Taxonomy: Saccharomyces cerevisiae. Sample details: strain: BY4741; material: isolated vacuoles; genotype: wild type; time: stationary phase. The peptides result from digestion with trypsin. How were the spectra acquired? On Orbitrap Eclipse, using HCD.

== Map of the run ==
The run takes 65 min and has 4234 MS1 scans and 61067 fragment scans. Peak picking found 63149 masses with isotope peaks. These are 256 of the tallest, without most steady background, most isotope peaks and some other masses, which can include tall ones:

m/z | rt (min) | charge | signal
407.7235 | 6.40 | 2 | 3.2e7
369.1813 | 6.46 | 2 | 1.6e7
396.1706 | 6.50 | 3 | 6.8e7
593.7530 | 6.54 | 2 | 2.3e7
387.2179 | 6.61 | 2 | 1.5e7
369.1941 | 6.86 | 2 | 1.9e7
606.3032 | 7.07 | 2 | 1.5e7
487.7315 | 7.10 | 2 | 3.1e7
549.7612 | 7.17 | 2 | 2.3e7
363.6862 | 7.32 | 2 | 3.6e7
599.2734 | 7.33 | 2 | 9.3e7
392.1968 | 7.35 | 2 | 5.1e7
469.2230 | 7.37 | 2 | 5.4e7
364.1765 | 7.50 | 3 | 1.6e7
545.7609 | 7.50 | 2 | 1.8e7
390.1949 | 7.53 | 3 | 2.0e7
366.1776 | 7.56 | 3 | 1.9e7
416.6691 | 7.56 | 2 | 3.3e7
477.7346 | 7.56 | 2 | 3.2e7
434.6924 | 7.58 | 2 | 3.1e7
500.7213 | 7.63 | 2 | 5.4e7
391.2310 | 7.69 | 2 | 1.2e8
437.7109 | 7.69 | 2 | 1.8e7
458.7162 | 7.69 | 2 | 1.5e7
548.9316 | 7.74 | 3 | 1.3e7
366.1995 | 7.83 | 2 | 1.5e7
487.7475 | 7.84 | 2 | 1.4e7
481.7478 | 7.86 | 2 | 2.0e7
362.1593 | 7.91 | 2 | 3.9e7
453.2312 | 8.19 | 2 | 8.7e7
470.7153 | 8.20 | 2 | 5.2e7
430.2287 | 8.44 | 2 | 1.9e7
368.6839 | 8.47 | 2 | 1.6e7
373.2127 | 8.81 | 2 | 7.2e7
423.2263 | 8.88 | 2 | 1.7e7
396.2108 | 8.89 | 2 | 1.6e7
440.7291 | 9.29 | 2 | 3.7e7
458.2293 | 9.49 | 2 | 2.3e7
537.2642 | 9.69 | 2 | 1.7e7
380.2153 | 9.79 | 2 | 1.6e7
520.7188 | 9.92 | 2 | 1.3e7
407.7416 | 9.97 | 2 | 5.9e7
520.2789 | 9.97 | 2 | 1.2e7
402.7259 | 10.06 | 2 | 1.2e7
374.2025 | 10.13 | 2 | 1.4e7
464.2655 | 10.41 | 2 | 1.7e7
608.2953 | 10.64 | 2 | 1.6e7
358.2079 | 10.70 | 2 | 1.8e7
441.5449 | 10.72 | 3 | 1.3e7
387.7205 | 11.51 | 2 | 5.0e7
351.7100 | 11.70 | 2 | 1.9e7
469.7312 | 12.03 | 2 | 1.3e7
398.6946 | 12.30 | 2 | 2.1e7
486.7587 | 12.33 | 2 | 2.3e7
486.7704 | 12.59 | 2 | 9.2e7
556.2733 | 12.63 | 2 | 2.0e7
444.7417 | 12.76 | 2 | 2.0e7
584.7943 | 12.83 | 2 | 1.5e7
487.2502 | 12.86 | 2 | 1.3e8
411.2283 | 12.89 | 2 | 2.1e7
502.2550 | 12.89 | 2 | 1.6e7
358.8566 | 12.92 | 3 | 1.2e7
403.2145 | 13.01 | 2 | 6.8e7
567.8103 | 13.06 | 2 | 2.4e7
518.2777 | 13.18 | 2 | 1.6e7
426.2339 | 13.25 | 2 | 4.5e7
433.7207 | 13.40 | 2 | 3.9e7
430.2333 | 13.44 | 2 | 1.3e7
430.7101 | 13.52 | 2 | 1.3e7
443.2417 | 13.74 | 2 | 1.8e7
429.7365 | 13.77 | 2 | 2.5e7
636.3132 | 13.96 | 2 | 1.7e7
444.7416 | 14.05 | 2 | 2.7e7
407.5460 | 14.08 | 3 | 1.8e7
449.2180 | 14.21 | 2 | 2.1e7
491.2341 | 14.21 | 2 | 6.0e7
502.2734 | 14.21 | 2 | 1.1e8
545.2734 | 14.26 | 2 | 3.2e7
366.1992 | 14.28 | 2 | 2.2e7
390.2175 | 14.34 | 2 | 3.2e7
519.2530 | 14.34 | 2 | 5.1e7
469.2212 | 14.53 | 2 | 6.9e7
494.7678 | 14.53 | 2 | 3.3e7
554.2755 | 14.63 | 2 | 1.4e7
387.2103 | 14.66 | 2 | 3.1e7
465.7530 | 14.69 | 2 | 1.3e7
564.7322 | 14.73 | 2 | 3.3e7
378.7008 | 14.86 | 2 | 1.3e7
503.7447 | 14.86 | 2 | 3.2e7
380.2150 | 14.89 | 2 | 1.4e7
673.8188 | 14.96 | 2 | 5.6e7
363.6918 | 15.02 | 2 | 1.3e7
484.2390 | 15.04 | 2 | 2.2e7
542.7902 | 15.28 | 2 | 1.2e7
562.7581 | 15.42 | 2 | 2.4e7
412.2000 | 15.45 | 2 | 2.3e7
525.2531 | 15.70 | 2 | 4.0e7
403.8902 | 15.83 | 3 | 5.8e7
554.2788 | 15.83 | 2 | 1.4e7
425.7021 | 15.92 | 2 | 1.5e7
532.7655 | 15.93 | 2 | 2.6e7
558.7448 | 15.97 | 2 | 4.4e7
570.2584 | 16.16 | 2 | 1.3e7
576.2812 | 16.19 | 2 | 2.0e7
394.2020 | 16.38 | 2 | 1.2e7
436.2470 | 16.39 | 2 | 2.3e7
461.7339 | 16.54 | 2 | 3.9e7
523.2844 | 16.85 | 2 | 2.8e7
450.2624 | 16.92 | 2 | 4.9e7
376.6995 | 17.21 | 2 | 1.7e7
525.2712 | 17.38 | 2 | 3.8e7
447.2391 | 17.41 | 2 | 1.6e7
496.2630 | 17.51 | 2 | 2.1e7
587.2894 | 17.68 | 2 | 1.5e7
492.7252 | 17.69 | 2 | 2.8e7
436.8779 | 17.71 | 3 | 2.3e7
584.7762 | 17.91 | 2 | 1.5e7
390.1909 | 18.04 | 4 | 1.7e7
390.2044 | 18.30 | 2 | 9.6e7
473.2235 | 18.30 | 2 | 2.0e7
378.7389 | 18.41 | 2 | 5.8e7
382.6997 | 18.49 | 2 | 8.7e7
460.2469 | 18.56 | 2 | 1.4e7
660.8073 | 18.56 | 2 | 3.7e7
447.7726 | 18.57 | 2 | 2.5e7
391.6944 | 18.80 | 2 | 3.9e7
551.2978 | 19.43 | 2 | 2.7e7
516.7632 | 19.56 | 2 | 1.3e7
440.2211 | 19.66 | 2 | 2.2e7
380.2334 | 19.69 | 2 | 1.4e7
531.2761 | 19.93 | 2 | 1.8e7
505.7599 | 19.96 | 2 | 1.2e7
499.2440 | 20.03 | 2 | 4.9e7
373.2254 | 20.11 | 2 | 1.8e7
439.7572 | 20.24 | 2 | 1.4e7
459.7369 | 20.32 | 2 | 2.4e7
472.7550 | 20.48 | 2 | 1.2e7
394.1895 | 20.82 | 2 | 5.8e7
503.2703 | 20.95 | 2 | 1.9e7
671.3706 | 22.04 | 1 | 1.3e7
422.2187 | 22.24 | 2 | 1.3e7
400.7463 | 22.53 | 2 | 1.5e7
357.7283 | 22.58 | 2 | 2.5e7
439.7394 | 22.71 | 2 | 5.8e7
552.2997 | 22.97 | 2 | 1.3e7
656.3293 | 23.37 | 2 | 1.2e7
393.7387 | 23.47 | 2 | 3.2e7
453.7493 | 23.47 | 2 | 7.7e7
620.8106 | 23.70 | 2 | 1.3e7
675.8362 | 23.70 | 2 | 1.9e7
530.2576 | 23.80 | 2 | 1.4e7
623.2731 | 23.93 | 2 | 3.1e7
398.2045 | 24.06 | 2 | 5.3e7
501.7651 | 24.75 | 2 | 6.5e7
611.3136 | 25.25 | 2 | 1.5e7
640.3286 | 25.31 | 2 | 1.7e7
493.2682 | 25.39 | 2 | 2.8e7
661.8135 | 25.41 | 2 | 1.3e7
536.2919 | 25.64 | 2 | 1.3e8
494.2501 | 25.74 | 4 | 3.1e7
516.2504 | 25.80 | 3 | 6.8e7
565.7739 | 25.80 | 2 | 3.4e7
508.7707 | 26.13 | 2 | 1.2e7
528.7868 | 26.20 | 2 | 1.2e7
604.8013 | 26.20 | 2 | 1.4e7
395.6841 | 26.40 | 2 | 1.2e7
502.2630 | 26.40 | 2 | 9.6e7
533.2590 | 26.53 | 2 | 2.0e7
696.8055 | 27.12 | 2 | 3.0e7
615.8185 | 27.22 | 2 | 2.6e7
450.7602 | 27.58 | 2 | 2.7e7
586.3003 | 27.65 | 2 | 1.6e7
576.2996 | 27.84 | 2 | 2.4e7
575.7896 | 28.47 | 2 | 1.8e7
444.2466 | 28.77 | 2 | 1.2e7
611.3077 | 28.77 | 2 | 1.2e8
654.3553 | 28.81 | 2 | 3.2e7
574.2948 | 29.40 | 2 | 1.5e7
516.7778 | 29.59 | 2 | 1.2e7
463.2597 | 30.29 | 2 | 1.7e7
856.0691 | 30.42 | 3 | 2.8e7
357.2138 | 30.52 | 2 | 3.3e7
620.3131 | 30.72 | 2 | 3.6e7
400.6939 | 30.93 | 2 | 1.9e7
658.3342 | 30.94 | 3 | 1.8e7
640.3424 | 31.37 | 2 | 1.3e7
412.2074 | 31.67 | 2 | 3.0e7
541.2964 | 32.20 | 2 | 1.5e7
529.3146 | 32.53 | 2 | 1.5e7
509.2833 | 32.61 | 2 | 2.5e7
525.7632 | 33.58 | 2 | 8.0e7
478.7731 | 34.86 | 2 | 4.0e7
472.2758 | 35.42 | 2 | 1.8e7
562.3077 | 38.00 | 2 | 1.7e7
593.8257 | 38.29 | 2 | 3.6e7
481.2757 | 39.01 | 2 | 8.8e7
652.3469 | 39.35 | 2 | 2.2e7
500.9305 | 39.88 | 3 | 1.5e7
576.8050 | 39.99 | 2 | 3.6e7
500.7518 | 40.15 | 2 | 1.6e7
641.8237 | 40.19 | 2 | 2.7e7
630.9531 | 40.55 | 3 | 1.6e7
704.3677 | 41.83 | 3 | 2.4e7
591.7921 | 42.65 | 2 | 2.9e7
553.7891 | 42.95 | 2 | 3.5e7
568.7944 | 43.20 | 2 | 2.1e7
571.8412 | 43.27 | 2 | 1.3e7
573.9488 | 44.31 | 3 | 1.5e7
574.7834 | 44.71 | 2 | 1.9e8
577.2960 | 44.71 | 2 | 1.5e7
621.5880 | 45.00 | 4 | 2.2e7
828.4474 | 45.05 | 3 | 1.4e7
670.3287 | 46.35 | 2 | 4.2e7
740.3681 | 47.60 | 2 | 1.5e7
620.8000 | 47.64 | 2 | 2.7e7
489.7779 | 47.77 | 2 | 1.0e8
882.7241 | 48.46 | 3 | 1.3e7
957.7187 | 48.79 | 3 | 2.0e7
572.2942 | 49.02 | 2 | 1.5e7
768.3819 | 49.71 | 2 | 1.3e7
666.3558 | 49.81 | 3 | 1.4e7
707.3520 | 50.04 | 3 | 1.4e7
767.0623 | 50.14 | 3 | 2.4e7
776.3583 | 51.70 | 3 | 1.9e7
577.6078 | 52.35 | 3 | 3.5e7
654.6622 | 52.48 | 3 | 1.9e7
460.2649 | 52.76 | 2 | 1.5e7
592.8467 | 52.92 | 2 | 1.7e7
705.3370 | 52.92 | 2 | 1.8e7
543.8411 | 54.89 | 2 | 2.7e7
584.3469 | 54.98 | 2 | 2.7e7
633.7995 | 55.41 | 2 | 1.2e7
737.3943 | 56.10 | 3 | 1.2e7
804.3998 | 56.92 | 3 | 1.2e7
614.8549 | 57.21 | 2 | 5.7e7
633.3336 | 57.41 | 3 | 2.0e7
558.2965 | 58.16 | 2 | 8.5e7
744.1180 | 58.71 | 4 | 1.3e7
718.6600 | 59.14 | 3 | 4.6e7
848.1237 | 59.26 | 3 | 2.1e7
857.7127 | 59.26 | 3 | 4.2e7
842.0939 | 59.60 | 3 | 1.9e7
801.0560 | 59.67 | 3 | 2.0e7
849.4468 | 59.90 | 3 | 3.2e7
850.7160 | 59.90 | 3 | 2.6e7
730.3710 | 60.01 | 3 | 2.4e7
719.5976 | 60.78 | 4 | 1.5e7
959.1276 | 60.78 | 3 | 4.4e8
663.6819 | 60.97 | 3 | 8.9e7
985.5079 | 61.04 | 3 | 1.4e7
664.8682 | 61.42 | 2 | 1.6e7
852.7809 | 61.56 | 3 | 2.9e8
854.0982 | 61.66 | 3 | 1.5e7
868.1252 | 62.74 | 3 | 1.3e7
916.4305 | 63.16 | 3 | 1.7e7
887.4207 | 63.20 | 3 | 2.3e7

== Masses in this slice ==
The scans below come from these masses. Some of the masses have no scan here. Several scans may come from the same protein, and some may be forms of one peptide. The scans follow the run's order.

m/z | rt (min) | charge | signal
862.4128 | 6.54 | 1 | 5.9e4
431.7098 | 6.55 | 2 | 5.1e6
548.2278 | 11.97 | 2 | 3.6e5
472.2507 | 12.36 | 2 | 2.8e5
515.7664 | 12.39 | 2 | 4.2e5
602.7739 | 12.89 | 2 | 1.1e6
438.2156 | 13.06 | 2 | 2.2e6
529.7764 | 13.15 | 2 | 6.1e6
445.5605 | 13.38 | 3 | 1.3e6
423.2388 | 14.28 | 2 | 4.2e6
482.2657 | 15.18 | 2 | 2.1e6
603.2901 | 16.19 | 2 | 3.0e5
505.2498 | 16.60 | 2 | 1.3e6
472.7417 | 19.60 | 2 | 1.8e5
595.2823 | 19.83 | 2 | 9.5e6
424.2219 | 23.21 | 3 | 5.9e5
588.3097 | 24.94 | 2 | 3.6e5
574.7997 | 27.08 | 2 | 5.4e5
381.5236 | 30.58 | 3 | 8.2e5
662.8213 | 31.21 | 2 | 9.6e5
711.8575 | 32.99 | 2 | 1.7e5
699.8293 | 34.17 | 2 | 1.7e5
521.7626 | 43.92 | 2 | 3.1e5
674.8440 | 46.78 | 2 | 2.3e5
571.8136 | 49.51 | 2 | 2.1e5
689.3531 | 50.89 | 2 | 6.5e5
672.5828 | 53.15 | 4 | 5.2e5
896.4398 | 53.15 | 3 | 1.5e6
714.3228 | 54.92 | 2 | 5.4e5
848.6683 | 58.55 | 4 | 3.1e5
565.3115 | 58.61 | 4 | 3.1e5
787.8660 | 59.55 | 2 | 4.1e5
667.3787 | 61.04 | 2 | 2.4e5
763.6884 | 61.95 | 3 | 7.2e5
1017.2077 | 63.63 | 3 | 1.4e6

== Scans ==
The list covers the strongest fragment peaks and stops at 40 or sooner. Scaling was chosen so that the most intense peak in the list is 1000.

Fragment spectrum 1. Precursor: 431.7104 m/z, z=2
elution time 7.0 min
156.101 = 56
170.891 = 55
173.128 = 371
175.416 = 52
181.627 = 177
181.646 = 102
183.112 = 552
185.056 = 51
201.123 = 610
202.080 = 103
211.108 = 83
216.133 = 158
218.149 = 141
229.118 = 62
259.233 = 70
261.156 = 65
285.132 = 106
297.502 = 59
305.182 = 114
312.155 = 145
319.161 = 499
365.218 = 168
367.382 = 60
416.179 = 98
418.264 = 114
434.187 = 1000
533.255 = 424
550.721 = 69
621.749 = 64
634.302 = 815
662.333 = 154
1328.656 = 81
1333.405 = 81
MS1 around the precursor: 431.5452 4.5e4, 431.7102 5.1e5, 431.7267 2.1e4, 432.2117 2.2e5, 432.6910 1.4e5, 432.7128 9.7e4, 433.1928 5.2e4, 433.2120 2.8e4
Interpreted peaks: 319.161: y3+; 434.187: y4+; 533.255: y5+; 634.302: y6+; 229.118: b2+; 416.179: y4-H2O+; 211.108: b2-H2O+; 312.155: b3-H2O+; 201.123: a2+
Possible identities: {"EVTVDGDK": "firm"}
Protein: Ypt/Rab-type GTPase YPT7 (YPT7, P32939)

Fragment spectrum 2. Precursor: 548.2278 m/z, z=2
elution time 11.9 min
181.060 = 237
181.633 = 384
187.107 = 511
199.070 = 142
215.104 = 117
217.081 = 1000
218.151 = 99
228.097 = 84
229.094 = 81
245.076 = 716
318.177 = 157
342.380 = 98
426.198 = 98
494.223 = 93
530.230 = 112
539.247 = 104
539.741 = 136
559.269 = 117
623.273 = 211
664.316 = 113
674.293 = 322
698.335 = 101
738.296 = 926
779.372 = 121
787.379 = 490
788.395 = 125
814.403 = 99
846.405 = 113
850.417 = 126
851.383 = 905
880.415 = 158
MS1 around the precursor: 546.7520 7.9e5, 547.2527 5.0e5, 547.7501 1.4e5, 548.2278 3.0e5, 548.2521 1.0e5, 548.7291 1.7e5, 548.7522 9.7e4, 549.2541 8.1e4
Interpreted peaks: 494.223: y4+; 623.273: y5+; 738.296: y6+; 851.383: y7+; 426.198: y7++; 245.076: b2+; 559.269: y5-CH4SO+; 787.379: y7-CH4SO+; 217.081: a2+
Possible identities: {"DELDEM[+15.9949]AEK": "firm"}
Protein: Plasma membrane-associated coenzyme Q6 reductase PGA3 (PGA3, Q12746)

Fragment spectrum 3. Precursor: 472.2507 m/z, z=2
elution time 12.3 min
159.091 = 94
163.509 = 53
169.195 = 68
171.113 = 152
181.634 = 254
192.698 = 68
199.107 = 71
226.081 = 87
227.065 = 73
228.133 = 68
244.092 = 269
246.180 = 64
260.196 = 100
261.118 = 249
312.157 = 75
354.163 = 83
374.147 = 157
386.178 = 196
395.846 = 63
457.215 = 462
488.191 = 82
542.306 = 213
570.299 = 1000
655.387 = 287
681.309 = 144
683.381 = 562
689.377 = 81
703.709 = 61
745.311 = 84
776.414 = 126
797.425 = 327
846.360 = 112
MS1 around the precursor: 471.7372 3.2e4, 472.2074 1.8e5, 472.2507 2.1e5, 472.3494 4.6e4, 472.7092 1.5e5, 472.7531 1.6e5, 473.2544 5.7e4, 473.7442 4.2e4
Interpreted peaks: 261.118: y2+; 386.178: b3+; 457.215: b4+; 570.299: b5+; 683.381: b6+; 797.425: b7+; 244.092: y2-NH3+; 542.306: a5+; 655.387: a6+; 228.133: int. IN
Possible identities: {"RNDAIINQ": "firm"}
Protein: Bifunctional purine biosynthesis protein ADE17 (ADE17, P38009) (or a close relative)

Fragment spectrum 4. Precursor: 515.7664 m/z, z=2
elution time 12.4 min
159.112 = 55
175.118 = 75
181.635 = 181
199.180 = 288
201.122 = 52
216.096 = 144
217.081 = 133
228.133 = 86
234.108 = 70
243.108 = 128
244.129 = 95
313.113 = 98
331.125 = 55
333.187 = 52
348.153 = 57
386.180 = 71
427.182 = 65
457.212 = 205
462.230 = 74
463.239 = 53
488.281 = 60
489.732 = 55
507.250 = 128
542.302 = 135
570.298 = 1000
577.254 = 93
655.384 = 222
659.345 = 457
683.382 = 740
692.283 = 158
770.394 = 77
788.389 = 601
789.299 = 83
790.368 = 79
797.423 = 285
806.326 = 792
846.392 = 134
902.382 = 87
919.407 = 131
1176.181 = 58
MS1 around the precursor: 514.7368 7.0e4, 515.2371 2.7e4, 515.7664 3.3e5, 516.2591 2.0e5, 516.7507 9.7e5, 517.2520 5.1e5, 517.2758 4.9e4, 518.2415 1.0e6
Relative to scan 3, this peptide measures about 87.03 Da heavier. The two peak together, so the shorter may have broken off the longer in the ion source. Recurring here: scan 3's b3+, b4+, b5+, b6+ and b7+. Moved by the same mass: that scan's y2+ to 348.153 (y3+ here).
Interpreted peaks: 234.108: y2+; 348.153: y3+; 386.180: b3+; 457.212: b4+; 570.298: b5+; 683.382: b6+; 797.423: b7+; 463.239: b8++; 216.096: y2-H2O+; 217.081: y2-NH3+; 331.125: y3-NH3+; 333.187: b6-H2O++; 542.302: a5+; 655.384: a6+; 507.250: precursor-NH3++; 228.133: int. IN; 243.108: int. NQ
Possible identities: {"RNDAIINQS": "firm"}
Protein: Bifunctional purine biosynthesis protein ADE17 (ADE17, P38009) (or a close relative)

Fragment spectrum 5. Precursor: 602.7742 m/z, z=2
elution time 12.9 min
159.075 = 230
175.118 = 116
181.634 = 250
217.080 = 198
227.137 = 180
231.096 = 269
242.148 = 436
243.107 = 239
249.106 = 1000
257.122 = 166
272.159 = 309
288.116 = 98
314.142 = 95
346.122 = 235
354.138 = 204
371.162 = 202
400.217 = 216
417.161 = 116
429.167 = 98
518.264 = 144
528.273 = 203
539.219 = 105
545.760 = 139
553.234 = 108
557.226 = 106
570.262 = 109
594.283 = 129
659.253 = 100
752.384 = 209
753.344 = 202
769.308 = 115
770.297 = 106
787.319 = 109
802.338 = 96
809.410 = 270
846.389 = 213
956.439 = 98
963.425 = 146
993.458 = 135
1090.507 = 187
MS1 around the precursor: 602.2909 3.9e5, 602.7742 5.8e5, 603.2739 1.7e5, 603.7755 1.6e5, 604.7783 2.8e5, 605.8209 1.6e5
Interpreted peaks: 249.106: y2+; 159.075: b2+; 272.159: b3+; 400.217: b4+; 528.273: b5+; 956.439: b9+; 231.096: y2-H2O+; 346.122: y3-H2O+; 417.161: y4-H2O+; 659.253: y6-H2O+; 787.319: y7-H2O+; 753.344: b7-NH3+; 217.080: int. DT; 242.148: int. LQ; 243.107: int. QN; 257.122: int. QQ; 288.116: int. ADT; 314.142: int. NQA; 371.162: int. QQN; 429.167: int. NQAD
Possible identities: {"SALQQNQADTE": "firm"}
Protein: Ypt/Rab-type GTPase YPT7 (YPT7, P32939)

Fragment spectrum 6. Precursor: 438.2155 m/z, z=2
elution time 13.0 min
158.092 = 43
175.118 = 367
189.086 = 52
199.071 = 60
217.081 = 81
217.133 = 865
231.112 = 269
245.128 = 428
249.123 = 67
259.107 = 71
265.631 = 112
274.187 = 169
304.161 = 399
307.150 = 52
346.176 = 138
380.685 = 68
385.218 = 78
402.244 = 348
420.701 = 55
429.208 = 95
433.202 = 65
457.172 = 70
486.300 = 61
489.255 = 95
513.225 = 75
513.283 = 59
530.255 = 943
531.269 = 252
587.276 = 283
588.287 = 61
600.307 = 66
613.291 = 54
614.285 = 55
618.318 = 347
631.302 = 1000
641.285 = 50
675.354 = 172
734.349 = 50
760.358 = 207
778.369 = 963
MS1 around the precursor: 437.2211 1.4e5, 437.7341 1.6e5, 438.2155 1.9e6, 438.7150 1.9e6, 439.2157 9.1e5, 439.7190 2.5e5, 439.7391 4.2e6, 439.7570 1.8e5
Interpreted peaks: 175.118: y1+; 304.161: y2+; 433.202: y3+; 530.255: y4+; 265.631: y4++; 631.302: y5+; 778.369: y6+; 245.128: b2+; 346.176: b3+; 158.092: y1-NH3+; 513.225: y4-NH3+; 613.291: y5-H2O+; 307.150: y5-H2O++; 760.358: y6-H2O+; 380.685: y6-H2O++; 217.133: a2+; 429.208: precursor-H2O++; 231.112: int. FT-H2O; 249.123: int. FT
Possible identities: {"PFTPEER": "firm"}
Protein: Bifunctional purine biosynthesis protein ADE17 (ADE17, P38009)

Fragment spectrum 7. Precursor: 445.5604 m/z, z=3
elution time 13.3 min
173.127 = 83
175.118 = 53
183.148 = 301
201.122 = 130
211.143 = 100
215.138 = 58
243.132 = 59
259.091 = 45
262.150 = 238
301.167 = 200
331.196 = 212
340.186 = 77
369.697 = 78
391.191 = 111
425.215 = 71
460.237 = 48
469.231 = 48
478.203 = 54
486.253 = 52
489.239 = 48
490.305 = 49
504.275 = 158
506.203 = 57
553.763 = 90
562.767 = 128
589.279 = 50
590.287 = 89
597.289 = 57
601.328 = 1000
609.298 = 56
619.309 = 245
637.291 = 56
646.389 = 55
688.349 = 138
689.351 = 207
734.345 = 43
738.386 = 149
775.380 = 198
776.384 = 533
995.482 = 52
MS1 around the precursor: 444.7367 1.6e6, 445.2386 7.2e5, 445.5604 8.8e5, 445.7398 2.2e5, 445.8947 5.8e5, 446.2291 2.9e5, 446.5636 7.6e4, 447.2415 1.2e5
Interpreted peaks: 175.118: y1+; 262.150: y2+; 391.191: y3+; 504.275: y4+; 601.328: y5+; 301.167: y5++; 738.386: y6+; 369.697: y6++; 995.482: y8+; 562.767: y9++; 619.309: y10++; 211.143: b2+; 340.186: b3+; 469.231: b4+; 597.289: b5+; 734.345: b6+; 425.215: y7-NH3++; 489.239: y8-H2O++; 553.763: y9-H2O++; 183.148: a2+; 215.138: int. LE-CO; 243.132: int. LE; 259.091: int. EE
Possible identities: {"PLEEQHPLESR": "good", "PIEEQHPLESR": "speculative"}
These differ only by I and L, which have the same mass.
Protein: Oxysterol-binding protein homolog 4 (KES1, P35844) (or a close relative)

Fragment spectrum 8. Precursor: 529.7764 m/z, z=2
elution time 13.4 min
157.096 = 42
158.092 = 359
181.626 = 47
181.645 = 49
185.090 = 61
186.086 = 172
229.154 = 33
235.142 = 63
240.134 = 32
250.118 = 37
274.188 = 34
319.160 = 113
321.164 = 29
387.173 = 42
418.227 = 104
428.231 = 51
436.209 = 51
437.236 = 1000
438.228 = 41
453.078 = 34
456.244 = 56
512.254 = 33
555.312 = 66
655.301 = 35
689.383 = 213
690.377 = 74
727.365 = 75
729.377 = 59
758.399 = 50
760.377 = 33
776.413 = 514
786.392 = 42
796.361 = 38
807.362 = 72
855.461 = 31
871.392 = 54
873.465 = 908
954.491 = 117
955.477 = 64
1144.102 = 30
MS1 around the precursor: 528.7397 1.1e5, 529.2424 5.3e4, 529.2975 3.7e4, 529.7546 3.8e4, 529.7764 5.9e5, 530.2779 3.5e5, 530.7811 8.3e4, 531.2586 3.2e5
Interpreted peaks: 319.160: y3+; 418.227: y4+; 689.383: y7+; 776.413: y8+; 873.465: y9+; 437.236: y9++; 186.086: b2+; 758.399: y8-H2O+; 855.461: y9-H2O+; 428.231: y9-H2O++; 158.092: a2+; 157.096: int. VG; 185.090: int. PS; 456.244: int. PSGTL; 555.312: int. PSGTLV
Possible identities: {"NAPSGTLVGDK": "firm"}
Protein: Oxysterol-binding protein homolog 4 (KES1, P35844)

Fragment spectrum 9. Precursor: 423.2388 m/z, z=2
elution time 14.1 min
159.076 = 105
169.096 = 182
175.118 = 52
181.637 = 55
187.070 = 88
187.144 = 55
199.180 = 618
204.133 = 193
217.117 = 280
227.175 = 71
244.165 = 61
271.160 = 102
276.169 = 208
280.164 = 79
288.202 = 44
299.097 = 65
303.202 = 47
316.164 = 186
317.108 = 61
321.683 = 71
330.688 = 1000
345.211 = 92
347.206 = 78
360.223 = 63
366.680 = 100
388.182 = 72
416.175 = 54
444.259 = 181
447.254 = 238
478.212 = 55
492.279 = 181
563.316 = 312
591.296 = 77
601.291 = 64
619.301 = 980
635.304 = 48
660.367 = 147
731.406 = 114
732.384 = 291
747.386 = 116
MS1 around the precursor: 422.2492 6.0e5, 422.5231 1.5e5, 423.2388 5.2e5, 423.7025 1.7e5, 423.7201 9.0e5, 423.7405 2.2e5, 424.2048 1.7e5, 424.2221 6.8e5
Interpreted peaks: 204.133: y2+; 303.202: y3+; 360.223: y4+; 447.254: y5+; 619.301: y7+; 732.384: y8+; 227.175: b2+; 601.291: y7-H2O+; 199.180: a2+; 317.108: int. GDSG
Possible identities: {"ILGDSGVGK": "tentative", "LIGDSGVGK": "tentative"}
These differ only by I and L, which have the same mass.
Protein: Ypt/Rab-type GTPase YPT7 (YPT7, P32939) (or a close relative)

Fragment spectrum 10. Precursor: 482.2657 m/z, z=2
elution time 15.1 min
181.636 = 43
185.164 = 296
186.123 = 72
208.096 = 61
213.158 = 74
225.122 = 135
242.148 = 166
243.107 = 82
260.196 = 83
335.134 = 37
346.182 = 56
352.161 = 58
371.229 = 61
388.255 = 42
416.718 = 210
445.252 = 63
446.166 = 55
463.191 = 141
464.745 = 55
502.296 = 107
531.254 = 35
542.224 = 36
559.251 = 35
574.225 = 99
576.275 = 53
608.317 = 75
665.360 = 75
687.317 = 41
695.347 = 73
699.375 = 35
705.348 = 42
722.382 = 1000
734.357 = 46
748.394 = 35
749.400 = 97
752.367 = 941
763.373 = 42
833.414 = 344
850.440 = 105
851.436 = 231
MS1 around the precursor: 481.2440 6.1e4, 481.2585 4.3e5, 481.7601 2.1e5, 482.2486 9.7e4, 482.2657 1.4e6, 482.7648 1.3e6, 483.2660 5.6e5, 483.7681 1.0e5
Interpreted peaks: 260.196: y2+; 388.255: y3+; 502.296: y4+; 665.360: y5+; 722.382: y6+; 850.440: y7+; 242.148: b2+; 576.275: b5+; 371.229: y3-NH3+; 705.348: y6-NH3+; 833.414: y7-NH3+; 225.122: b2-NH3+; 559.251: b5-NH3+; 243.107: int. NQ; 335.134: int. GYN; 463.191: int. QGYN
Possible identities: {"LQGYNQIK": "firm"}
Protein: Oxysterol-binding protein homolog 4 (KES1, P35844)

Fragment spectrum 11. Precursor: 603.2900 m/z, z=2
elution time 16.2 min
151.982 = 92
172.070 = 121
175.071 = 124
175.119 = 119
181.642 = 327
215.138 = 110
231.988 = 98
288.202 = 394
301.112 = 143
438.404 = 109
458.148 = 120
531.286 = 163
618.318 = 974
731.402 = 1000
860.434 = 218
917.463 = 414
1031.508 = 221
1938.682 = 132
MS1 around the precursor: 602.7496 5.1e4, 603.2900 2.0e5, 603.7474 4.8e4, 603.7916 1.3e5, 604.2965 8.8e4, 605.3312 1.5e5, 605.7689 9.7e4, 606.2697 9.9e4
Interpreted peaks: 175.119: y1+; 288.202: y2+; 531.286: y4+; 618.318: y5+; 731.402: y6+; 917.463: y8+; 1031.508: y9+; 175.071: b2+; 458.148: b5-NH3+; 172.070: int. NG; 301.112: int. NGE
Possible identities: {"SSNGEISQDLR": "firm"}
Protein: Bifunctional purine biosynthesis protein ADE17 (ADE17, P38009)

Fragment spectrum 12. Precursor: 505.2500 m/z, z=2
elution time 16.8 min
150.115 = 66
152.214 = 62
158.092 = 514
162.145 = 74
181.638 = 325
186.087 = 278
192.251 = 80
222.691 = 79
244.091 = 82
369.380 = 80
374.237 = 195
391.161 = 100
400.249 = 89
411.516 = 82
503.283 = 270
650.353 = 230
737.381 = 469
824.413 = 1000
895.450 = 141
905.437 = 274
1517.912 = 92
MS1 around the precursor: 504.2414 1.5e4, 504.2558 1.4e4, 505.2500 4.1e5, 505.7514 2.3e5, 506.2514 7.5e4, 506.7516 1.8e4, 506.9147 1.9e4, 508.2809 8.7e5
Interpreted peaks: 374.237: y3+; 503.283: y4+; 650.353: y5+; 737.381: y6+; 824.413: y7+; 895.450: y8+; 186.087: b2+; 158.092: a2+; 244.091: int. EN; 391.161: int. FEN
Possible identities: {"NASSFENIK": "firm"}
Protein: Ypt/Rab-type GTPase YPT7 (YPT7, P32939)

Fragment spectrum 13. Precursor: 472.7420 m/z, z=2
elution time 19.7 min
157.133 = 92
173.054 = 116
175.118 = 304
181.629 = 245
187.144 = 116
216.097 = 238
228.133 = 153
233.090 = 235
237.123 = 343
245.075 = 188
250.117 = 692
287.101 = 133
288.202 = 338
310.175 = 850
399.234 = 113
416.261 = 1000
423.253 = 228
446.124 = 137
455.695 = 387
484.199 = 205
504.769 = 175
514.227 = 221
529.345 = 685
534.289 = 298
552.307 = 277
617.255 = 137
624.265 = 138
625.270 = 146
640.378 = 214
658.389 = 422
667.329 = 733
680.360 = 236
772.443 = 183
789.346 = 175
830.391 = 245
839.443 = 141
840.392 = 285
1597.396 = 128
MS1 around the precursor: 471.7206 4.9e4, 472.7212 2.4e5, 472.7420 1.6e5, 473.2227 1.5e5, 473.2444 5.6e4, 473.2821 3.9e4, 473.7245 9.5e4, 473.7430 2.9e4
Interpreted peaks: 175.118: y1+; 288.202: y2+; 416.261: y3+; 529.345: y4+; 658.389: y5+; 772.443: y6+; 173.054: b2+; 287.101: b3+; 399.234: y3-NH3+; 640.378: y5-H2O+
Possible identities: {"DGNEIQLR": "firm"}
Protein: Ergosteryl-beta-glucosidase (EGH1, P40566)

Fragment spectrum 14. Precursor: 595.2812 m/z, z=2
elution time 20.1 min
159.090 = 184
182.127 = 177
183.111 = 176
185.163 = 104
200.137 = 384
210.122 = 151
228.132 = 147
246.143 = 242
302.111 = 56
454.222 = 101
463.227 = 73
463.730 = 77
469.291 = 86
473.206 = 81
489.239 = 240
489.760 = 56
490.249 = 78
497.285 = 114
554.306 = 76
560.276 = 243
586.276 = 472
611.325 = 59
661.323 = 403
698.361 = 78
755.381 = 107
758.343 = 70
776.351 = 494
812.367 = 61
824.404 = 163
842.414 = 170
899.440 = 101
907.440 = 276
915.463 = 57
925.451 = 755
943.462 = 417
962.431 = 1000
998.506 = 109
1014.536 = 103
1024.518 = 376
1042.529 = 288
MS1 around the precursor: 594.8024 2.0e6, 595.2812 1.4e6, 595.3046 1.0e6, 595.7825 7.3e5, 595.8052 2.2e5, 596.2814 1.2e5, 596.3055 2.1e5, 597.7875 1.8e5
Interpreted peaks: 489.239: y4+; 560.276: y5+; 661.323: y6+; 776.351: y7+; 962.431: y8+; 228.132: b2+; 758.343: b7+; 473.206: y8-NH3++; 210.122: b2-H2O+; 200.137: a2+; 586.276: precursor-H2O++; 302.111: int. WD; 159.090: immonium W
Possible identities: {"QVWDTAGQER": "firm"}
Protein: Ypt/Rab-type GTPase YPT7 (YPT7, P32939)

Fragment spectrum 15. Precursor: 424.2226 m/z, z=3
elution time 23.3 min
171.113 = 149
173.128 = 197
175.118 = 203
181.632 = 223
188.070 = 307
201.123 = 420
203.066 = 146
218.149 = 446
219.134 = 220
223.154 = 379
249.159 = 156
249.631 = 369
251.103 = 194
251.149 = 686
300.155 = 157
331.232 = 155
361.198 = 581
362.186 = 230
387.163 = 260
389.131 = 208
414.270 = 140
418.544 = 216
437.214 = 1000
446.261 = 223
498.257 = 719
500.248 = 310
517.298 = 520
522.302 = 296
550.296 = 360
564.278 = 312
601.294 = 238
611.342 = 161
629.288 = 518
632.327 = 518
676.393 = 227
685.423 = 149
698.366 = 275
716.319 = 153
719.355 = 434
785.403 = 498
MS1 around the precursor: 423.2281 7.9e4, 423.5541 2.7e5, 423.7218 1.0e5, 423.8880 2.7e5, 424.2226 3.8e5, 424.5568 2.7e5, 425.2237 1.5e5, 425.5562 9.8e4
Interpreted peaks: 175.118: y1+; 361.198: y2+; 498.257: y3+; 249.631: y3++; 611.342: y4+; 698.366: y5+; 785.403: y6+; 418.544: precursor-NH3+++
Possible identities: {"KEDLSSIHWR": "firm"}
Protein: Oxysterol-binding protein homolog 4 (KES1, P35844)

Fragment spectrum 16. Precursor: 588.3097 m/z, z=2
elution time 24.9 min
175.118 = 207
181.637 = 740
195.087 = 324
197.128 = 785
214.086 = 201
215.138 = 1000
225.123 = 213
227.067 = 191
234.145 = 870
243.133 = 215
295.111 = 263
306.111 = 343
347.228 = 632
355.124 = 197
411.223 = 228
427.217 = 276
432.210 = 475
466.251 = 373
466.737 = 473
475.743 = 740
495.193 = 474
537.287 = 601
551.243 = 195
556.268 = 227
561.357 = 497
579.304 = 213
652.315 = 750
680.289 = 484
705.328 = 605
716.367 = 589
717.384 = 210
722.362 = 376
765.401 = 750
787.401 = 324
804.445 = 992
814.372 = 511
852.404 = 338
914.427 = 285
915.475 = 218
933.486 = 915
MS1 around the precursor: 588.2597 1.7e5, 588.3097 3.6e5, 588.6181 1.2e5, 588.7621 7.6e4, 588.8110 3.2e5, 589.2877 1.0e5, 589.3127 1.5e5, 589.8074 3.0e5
Interpreted peaks: 234.145: y2+; 347.228: y3+; 561.357: y5+; 804.445: y7+; 933.486: y8+; 243.133: b2+; 915.475: y8-H2O+; 225.123: b2-H2O+; 215.138: a2+; 579.304: precursor-H2O++
Possible identities: {"ELEDQTIISK": "firm"}
Protein: Plasma membrane-associated coenzyme Q6 reductase PGA3 (PGA3, Q12746)

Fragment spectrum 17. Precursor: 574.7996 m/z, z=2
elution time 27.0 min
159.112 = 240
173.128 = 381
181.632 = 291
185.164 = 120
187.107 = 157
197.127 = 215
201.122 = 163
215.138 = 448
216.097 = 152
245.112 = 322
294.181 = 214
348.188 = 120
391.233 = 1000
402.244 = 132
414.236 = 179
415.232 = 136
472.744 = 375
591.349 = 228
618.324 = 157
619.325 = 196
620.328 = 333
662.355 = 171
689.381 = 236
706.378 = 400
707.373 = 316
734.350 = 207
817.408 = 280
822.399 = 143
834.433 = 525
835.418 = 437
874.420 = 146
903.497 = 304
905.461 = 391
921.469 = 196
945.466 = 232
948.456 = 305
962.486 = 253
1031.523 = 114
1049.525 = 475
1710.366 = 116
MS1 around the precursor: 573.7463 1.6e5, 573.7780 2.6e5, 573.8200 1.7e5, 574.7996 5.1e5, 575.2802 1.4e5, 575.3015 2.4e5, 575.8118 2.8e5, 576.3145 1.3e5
Interpreted peaks: 294.181: y2+; 391.233: y3+; 591.349: y5+; 706.378: y6+; 834.433: y7+; 962.486: y8+; 1049.525: y9+; 187.107: b2+; 817.408: y7-NH3+; 945.466: y8-NH3+; 472.744: y8-H2O++; 1031.523: y9-H2O+; 159.112: a2+; 173.128: int. SL-CO; 201.122: int. SL; 216.097: int. SQ
Possible identities: {"VSQQDSLPFK": "firm"}
Protein: Bifunctional purine biosynthesis protein ADE17 (ADE17, P38009)

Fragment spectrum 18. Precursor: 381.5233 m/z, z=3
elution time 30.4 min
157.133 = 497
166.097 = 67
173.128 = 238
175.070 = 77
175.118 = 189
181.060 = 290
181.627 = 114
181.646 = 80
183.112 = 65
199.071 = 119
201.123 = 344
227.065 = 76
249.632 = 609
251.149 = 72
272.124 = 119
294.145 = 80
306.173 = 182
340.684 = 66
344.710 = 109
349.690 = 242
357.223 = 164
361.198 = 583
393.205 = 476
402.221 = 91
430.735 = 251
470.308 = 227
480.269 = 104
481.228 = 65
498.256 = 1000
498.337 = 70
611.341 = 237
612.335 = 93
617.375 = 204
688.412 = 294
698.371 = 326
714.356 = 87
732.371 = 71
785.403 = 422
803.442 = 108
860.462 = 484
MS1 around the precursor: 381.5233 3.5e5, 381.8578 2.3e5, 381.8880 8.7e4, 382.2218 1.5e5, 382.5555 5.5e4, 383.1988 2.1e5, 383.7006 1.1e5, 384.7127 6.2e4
Compared with scan 15, the neutral mass is about 128.10 Da lighter. Shared peaks include scan 15's y1+, y2+, y3+, y3++, y4+, y5+ and y6+.
Interpreted peaks: 175.118: y1+; 361.198: y2+; 498.256: y3+; 249.632: y3++; 611.341: y4+; 306.173: y4++; 698.371: y5+; 349.690: y5++; 785.403: y6+; 393.205: y6++; 481.228: y3-NH3+; 340.684: y5-H2O++; 227.065: b2-H2O+; 173.128: int. LS-CO; 175.070: int. SS; 183.112: int. LS-H2O; 201.123: int. LS; 251.149: int. IH
Possible identities: {"EDLSSIHWR": "firm"}
Protein: Oxysterol-binding protein homolog 4 (KES1, P35844)

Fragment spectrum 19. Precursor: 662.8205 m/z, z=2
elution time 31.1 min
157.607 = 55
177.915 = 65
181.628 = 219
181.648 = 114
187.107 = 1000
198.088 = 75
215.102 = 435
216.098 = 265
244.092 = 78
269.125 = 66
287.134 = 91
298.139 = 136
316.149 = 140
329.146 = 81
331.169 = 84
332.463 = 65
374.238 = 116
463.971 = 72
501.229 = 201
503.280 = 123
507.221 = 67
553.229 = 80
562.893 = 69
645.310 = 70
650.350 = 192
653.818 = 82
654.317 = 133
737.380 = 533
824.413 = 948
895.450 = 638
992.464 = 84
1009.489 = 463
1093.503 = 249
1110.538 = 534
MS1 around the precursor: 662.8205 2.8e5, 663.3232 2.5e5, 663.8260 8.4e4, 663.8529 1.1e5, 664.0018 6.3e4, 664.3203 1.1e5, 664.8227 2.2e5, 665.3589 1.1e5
Against scan 12, the neutral mass is about 315.14 Da heavier. Shared peaks include that scan's y3+, y4+, y5+, y6+, y7+ and y8+. Shifted by that mass: scan 12's b2+ to 501.229 (b5+ here).
Interpreted peaks: 374.238: y3+; 503.280: y4+; 650.350: y5+; 737.380: y6+; 824.413: y7+; 895.450: y8+; 1009.489: y9+; 1110.538: y10+; 215.102: b2+; 316.149: b3+; 501.229: b5+; 992.464: y9-NH3+; 1093.503: y10-NH3+; 298.139: b3-H2O+; 187.107: a2+; 653.818: precursor-H2O++; 198.088: int. TN-H2O; 216.098: int. TN; 244.092: int. EN; 269.125: int. TNA-H2O; 287.134: int. TNA
Possible identities: {"DVTNASSFENIK": "firm"}
Protein: Ypt/Rab-type GTPase YPT7 (YPT7, P32939)

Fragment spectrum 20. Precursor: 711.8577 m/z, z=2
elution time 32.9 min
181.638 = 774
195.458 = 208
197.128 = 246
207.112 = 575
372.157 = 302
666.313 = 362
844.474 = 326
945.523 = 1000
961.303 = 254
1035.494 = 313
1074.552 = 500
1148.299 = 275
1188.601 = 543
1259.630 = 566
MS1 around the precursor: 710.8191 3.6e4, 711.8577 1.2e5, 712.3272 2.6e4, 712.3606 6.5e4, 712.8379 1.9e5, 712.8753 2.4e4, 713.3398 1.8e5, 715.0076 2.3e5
Interpreted peaks: 844.474: y7+; 945.523: y8+; 1074.552: y9+; 1188.601: y10+; 1259.630: y11+; 207.112: a2+
Possible identities: {"YANETENDILLK": "good"}
Protein: Plasma membrane-associated coenzyme Q6 reductase PGA3 (PGA3, Q12746)

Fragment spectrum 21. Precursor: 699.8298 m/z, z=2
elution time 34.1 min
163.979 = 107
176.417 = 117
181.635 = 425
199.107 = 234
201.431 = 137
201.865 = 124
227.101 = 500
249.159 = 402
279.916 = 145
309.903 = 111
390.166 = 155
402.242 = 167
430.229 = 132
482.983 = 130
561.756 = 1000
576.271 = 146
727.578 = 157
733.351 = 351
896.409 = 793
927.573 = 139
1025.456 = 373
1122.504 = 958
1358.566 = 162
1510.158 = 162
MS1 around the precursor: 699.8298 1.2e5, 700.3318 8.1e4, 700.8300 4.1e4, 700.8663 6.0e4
Interpreted peaks: 402.242: y3+; 733.351: y6+; 896.409: y7+; 1025.456: y8+; 1122.504: y9+; 561.756: y9++; 249.159: a2+; 199.107: int. PE-CO; 227.101: int. PE; 390.166: int. PEY
Possible identities: {"YLPEYSEDNRL": "firm"}
Protein: Plasma membrane-associated coenzyme Q6 reductase PGA3 (PGA3, Q12746)

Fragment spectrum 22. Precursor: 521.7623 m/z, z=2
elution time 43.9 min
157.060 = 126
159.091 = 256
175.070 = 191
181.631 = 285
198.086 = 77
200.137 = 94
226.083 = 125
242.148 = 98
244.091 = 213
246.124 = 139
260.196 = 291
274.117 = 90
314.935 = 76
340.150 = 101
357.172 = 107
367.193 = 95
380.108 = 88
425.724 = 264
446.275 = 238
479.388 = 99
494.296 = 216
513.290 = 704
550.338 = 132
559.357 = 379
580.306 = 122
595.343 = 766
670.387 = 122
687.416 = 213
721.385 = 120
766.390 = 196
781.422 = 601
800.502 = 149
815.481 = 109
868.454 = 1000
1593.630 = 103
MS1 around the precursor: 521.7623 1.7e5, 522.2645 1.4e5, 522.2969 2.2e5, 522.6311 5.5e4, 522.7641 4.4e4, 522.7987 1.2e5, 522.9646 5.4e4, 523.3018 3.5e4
Interpreted peaks: 260.196: y2+; 494.296: y4+; 595.343: y5+; 781.422: y6+; 868.454: y7+; 175.070: b2+; 425.724: y7-H2O++; 157.060: b2-H2O+; 244.091: b3-H2O+; 246.124: int. SW-CO; 274.117: int. SW; 159.091: immonium W
Possible identities: {"SSSWTSFLK": "firm"}
Protein: Oxysterol-binding protein homolog 4 (KES1, P35844) (or a close relative)

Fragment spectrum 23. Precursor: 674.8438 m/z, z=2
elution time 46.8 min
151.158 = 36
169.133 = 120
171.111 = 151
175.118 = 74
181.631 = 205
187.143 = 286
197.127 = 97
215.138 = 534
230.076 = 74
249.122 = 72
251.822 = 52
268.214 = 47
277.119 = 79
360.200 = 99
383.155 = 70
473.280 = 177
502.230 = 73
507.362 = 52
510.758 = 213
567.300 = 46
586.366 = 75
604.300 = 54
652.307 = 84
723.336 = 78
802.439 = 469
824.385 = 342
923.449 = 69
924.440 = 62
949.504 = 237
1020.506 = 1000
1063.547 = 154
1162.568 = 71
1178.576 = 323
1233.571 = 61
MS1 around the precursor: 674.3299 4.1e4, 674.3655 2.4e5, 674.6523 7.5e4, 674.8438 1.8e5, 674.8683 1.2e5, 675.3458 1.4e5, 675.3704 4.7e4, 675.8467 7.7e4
Interpreted peaks: 175.118: y1+; 360.200: y3+; 473.280: y4+; 586.366: y5+; 802.439: y7+; 949.504: y8+; 1063.547: y9+; 1178.576: y10+; 171.111: b2+; 383.155: b4-NH3+
Possible identities: {"AVDNFESLINAR": "firm"}
Protein: GTP-binding protein RHO2 (RHO2, P06781)

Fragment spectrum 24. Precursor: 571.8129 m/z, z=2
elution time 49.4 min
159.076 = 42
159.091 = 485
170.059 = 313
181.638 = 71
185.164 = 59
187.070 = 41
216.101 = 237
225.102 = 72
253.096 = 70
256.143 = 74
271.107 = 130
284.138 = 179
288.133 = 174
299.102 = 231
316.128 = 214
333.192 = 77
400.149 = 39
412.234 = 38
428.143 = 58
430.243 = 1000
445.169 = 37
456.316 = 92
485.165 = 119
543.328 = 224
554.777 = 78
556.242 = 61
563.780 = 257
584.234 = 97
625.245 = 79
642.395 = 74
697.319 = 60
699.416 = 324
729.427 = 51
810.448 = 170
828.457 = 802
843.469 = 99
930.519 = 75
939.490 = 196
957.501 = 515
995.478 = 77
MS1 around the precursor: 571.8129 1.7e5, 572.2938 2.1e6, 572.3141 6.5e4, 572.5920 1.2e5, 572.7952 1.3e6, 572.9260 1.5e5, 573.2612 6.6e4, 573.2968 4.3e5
Interpreted peaks: 456.316: y4+; 642.395: y5+; 729.427: y6+; 843.469: y7+; 187.070: b2+; 159.076: a2+; 159.091: immonium W
Possible identities: {"DALNSWPLVK": "good"}
Protein: Bifunctional purine biosynthesis protein ADE17 (ADE17, P38009) (or a close relative)

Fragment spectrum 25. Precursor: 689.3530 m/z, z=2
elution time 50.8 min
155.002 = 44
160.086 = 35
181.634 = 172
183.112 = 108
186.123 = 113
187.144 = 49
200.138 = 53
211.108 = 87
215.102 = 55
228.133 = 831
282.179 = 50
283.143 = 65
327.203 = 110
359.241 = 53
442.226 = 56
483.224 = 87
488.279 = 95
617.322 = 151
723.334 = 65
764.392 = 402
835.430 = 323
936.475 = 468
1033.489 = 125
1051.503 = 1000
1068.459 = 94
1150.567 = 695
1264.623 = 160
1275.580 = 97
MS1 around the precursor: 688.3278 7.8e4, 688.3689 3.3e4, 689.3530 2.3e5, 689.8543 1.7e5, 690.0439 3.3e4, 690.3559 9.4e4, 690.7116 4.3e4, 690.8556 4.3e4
Interpreted peaks: 359.241: y3+; 488.279: y4+; 617.322: y5+; 764.392: y6+; 835.430: y7+; 936.475: y8+; 1051.503: y9+; 1150.567: y10+; 1264.623: y11+; 228.133: b2+; 327.203: b3+; 442.226: b4+; 1033.489: y9-H2O+; 211.108: b2-NH3+; 200.138: a2+; 215.102: int. VD
Possible identities: {"INVDTAFEEIAR": "firm"}
Protein: Ypt/Rab-type GTPase YPT7 (YPT7, P32939)

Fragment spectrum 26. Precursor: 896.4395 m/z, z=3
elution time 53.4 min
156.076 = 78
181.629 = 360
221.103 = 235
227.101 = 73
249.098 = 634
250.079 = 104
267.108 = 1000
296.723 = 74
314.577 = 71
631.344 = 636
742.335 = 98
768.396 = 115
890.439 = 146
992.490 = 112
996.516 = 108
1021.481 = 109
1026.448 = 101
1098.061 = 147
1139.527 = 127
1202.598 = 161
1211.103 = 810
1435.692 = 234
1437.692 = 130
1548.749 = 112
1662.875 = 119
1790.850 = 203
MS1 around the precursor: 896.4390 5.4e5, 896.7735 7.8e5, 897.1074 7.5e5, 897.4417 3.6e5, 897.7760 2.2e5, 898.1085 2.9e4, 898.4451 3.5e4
Interpreted peaks: 631.344: y6+; 768.396: y7+; 992.490: y9+; 1435.692: y13+; 1098.061: y20++; 1211.103: y22++; 267.108: b2+; 1026.448: b9+; 1139.527: b10+; 1202.598: y11-NH3+; 249.098: b2-H2O+; 890.439: precursor-H2O+++; 227.101: int. PE
Possible identities: {"EHPEFGETVLLSEQVSHHPPVTAF": "good"}
Protein: Oxysterol-binding protein homolog 4 (KES1, P35844)

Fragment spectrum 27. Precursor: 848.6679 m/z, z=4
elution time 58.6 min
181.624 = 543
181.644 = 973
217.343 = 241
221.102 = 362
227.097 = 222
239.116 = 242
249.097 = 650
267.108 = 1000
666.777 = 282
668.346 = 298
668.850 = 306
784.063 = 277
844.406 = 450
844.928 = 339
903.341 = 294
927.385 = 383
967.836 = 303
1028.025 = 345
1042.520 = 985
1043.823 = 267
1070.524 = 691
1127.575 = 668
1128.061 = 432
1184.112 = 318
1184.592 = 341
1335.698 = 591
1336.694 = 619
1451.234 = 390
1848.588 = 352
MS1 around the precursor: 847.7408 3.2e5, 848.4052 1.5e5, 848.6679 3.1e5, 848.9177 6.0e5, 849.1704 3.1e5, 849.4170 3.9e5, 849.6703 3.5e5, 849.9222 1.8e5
Interpreted peaks: 1042.520: y9+; 1335.698: y12+; 668.346: y12++; 1070.524: y19++; 267.108: b2+; 927.385: b8+; 784.063: b21+++; 249.097: b2-H2O+; 239.116: a2+; 844.406: precursor-NH3++++; 668.850: y12++ 13C; 1336.694: y12+ 13C
Possible identities: {"EHPEFGETVLLSEQVSHHPPVTAFSIFNDK": "tentative"}
Protein: Oxysterol-binding protein homolog 4 (KES1, P35844), if the peptide is right

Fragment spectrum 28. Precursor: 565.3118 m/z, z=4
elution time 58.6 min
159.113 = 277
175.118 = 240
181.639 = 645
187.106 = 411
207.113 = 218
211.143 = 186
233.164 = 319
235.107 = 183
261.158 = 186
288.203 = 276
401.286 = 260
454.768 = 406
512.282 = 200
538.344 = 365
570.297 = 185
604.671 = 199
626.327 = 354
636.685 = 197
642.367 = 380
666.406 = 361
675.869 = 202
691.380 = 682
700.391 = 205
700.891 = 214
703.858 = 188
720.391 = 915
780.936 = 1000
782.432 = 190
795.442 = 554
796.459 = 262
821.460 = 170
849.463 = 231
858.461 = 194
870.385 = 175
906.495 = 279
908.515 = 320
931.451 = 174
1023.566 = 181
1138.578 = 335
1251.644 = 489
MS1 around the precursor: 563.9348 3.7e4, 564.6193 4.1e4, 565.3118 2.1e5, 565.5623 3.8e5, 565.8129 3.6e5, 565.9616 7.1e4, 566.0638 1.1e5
Interpreted peaks: 175.118: y1+; 288.203: y2+; 401.286: y3+; 538.344: y4+; 666.406: y5+; 795.442: y6+; 454.768: y7++; 1023.566: y8+; 512.282: y8++; 1138.578: y9+; 626.327: y10++; 780.936: y13++; 849.463: y14++; 906.495: y15++; 604.671: y15+++; 642.367: y16+++; 691.380: y17+++; 720.391: y18+++; 187.106: b2+; 908.515: b8+; 675.869: b12++; 159.113: a2+; 207.113: int. SF-CO; 211.143: int. PL; 233.164: int. FI-CO; 235.107: int. SF; 261.158: int. FI
Possible identities: {"VSFINHPLVLDDIEQHIIR": "firm"}
Protein: Ergosteryl-beta-glucosidase (EGH1, P40566)

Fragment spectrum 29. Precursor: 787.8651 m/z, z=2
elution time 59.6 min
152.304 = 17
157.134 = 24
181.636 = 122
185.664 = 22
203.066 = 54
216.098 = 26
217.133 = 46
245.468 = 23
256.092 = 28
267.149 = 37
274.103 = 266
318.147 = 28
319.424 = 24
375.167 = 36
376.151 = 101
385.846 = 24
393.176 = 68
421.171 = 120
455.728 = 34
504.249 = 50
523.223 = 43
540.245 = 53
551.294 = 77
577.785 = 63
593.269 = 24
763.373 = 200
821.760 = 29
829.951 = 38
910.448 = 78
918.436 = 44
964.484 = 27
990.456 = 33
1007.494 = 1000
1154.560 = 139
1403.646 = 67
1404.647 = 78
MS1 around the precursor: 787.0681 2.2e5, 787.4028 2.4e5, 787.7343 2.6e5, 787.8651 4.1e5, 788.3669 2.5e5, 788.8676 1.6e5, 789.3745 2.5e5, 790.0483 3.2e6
Interpreted peaks: 551.294: y4+; 763.373: y6+; 910.448: y7+; 455.728: y7++; 1007.494: y8+; 504.249: y8++; 1154.560: y9+; 577.785: y9++; 203.066: b2+; 274.103: b3+; 421.171: b4+; 256.092: b3-H2O+; 393.176: a4+
Possible identities: {"SDAFFPFPDNVYR": "firm"}
Protein: Bifunctional purine biosynthesis protein ADE17 (ADE17, P38009) (or a close relative)

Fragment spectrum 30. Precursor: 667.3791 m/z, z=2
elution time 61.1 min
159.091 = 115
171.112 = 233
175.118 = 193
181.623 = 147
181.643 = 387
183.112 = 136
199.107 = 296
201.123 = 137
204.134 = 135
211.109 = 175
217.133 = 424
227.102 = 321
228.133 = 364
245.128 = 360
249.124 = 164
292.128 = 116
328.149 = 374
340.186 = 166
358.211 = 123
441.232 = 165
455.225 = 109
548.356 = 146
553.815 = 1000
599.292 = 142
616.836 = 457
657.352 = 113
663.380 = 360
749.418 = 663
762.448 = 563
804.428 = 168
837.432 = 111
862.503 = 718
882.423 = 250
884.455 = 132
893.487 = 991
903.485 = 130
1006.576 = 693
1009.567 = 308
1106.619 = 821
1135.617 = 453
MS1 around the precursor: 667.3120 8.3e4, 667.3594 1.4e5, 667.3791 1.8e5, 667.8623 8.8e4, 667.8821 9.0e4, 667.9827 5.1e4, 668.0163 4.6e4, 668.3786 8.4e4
Interpreted peaks: 204.134: y2+; 749.418: y7+; 862.503: y8+; 1009.567: y9+; 1106.619: y10+; 553.815: y10++; 228.133: b2+; 211.109: b2-NH3+; 455.225: b4-NH3+; 358.211: int. PFL
Possible identities: {"LNPFLGELFVGK": "good"}
Protein: Oxysterol-binding protein homolog 4 (KES1, P35844)

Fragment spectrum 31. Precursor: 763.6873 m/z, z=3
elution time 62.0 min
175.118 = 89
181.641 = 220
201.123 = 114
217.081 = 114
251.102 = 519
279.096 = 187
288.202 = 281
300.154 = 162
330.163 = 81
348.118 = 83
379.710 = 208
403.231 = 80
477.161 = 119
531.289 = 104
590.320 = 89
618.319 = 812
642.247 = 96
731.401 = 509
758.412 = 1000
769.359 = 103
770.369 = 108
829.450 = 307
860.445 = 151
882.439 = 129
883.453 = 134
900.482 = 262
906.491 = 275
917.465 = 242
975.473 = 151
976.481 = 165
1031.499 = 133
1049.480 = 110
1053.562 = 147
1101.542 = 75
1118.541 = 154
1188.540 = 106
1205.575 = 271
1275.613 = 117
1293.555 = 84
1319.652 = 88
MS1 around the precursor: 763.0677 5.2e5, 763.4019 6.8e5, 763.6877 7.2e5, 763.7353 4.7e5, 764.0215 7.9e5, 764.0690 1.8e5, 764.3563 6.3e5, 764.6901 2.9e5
Against scan 11, this peptide measures about 1083.47 Da heavier. The peaks in common include that scan's y1+, y2+, y4+, y5+, y6+, y8+ and y9+.
Interpreted peaks: 175.118: y1+; 288.202: y2+; 403.231: y3+; 531.289: y4+; 618.319: y5+; 731.401: y6+; 860.445: y7+; 917.465: y8+; 1031.499: y9+; 1118.541: y10+; 1205.575: y11+; 279.096: b2+; 642.247: b5+; 1188.540: y11-NH3+; 348.118: b3-H2O+; 477.161: b4-H2O+; 251.102: a2+; 201.123: int. LS; 217.081: int. SE; 300.154: int. GEI; 330.163: int. LSE
Possible identities: {"DYSEFLSELSSNGEISQDLR": "firm"}
Protein: Bifunctional purine biosynthesis protein ADE17 (ADE17, P38009)

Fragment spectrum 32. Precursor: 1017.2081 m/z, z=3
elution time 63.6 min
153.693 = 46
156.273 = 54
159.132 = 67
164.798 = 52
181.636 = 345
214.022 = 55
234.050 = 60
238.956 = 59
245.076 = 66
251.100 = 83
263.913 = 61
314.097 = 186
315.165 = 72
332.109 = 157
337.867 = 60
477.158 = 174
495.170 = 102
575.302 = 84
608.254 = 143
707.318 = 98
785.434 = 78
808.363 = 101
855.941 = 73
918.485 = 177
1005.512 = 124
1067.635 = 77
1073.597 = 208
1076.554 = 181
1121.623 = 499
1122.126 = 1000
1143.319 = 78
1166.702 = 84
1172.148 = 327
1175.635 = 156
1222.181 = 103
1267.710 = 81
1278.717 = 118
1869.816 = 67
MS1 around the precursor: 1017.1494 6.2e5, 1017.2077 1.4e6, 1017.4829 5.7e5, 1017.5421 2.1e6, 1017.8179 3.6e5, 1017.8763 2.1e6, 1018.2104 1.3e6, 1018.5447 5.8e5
Interpreted peaks: 575.302: y5+; 918.485: y8+; 1005.512: y9+; 1076.554: y10+; 1175.635: y11+; 1121.623: y21++; 1172.148: y22++; 245.076: b2+; 332.109: b3+; 495.170: b4+; 608.254: b5+; 707.318: b6+; 808.363: b7+; 315.165: y3-H2O+; 785.434: y15-H2O++; 314.097: b3-H2O+; 477.158: b4-H2O+; 251.100: int. SY; 1122.126: y21++ 13C
Possible identities: {"DESYLVTPPPLHIEGILVASPFVELEGK": "good"}
Protein: Oxysterol-binding protein homolog 4 (KES1, P35844)

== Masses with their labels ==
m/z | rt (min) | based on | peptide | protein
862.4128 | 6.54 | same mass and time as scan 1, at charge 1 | EVTVDGDK | YPT7
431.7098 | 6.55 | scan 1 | EVTVDGDK | YPT7
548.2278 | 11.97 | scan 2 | DELDEM[+15.9949]AEK | PGA3
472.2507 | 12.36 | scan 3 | RNDAIINQ | ADE17 (or a close relative)
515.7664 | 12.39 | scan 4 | RNDAIINQS | ADE17 (or a close relative)
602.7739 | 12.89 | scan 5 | SALQQNQADTE | YPT7
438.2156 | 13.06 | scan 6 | PFTPEER | ADE17
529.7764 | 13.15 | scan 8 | NAPSGTLVGDK | KES1
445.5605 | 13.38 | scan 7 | PLEEQHPLESR | KES1 (or a close relative)
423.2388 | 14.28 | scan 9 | ILGDSGVGK (I or L uncertain) | YPT7 (or a close relative)
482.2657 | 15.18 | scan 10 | LQGYNQIK | KES1
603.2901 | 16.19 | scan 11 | SSNGEISQDLR | ADE17
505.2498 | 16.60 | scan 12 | NASSFENIK | YPT7
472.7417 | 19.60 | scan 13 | DGNEIQLR | EGH1
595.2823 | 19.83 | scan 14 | QVWDTAGQER | YPT7
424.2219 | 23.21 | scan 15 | KEDLSSIHWR | KES1
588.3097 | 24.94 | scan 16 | ELEDQTIISK | PGA3
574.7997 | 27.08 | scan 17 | VSQQDSLPFK | ADE17
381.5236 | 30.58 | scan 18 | EDLSSIHWR | KES1
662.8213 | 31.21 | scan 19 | DVTNASSFENIK | YPT7
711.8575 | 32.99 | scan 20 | YANETENDILLK | PGA3
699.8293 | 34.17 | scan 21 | YLPEYSEDNRL | PGA3
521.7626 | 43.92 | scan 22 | SSSWTSFLK | KES1 (or a close relative)
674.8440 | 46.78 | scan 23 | AVDNFESLINAR | RHO2
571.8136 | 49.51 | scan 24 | DALNSWPLVK | ADE17 (or a close relative)
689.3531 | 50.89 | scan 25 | INVDTAFEEIAR | YPT7
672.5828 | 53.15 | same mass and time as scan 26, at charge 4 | EHPEFGETVLLSEQVSHHPPVTAF | KES1
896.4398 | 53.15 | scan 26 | EHPEFGETVLLSEQVSHHPPVTAF | KES1
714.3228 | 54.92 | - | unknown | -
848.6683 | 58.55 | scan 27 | EHPEFGETVLLSEQVSHHPPVTAFSIFNDK (uncertain) | KES1, if the peptide is right
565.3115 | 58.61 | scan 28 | VSFINHPLVLDDIEQHIIR | EGH1
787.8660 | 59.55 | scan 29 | SDAFFPFPDNVYR | ADE17 (or a close relative)
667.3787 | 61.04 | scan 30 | LNPFLGELFVGK | KES1
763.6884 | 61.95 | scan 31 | DYSEFLSELSSNGEISQDLR | ADE17
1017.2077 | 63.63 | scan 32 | DESYLVTPPPLHIEGILVASPFVELEGK | KES1

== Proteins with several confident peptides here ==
- Scans 1, 5, 9, 12, 14, 19 and 25: 7 peptides of Ypt/Rab-type GTPase YPT7 (YPT7, P32939). These scans cover residues 13-21, 49-56, 61-70, 90-101 and 163-185 of its 208 residues. 1 of the peptides could also come from a close relative.
- Scans 2, 16, 20 and 21: 4 peptides of Plasma membrane-associated coenzyme Q6 reductase PGA3 (PGA3, Q12746). These scans cover residues 76-85, 213-233 and 265-275 of its 312 residues.
- Scans 3, 4, 6, 11, 17, 24, 29 and 31: 8 peptides of Bifunctional purine biosynthesis protein ADE17 (ADE17, P38009). These scans cover residues 151-170, 220-229, 242-251, 389-397, 518-524 and 538-550 of its 592 residues. 4 of the peptides could also come from a close relative.
- Scans 7, 8, 10, 15, 18, 22, 26, 30 and 32: 9 peptides of Oxysterol-binding protein homolog 4 (KES1, P35844). These scans cover residues 7-15, 111-122, 127-150, 161-168, 191-218, 304-314, 397-407 and 411-420 of its 434 residues. 2 of the peptides could also come from a close relative. Scan 27 may belong here too.
- Scans 13 and 28: 2 peptides of Ergosteryl-beta-glucosidase (EGH1, P40566). These scans cover residues 17-24 and 58-76 of its 764 residues.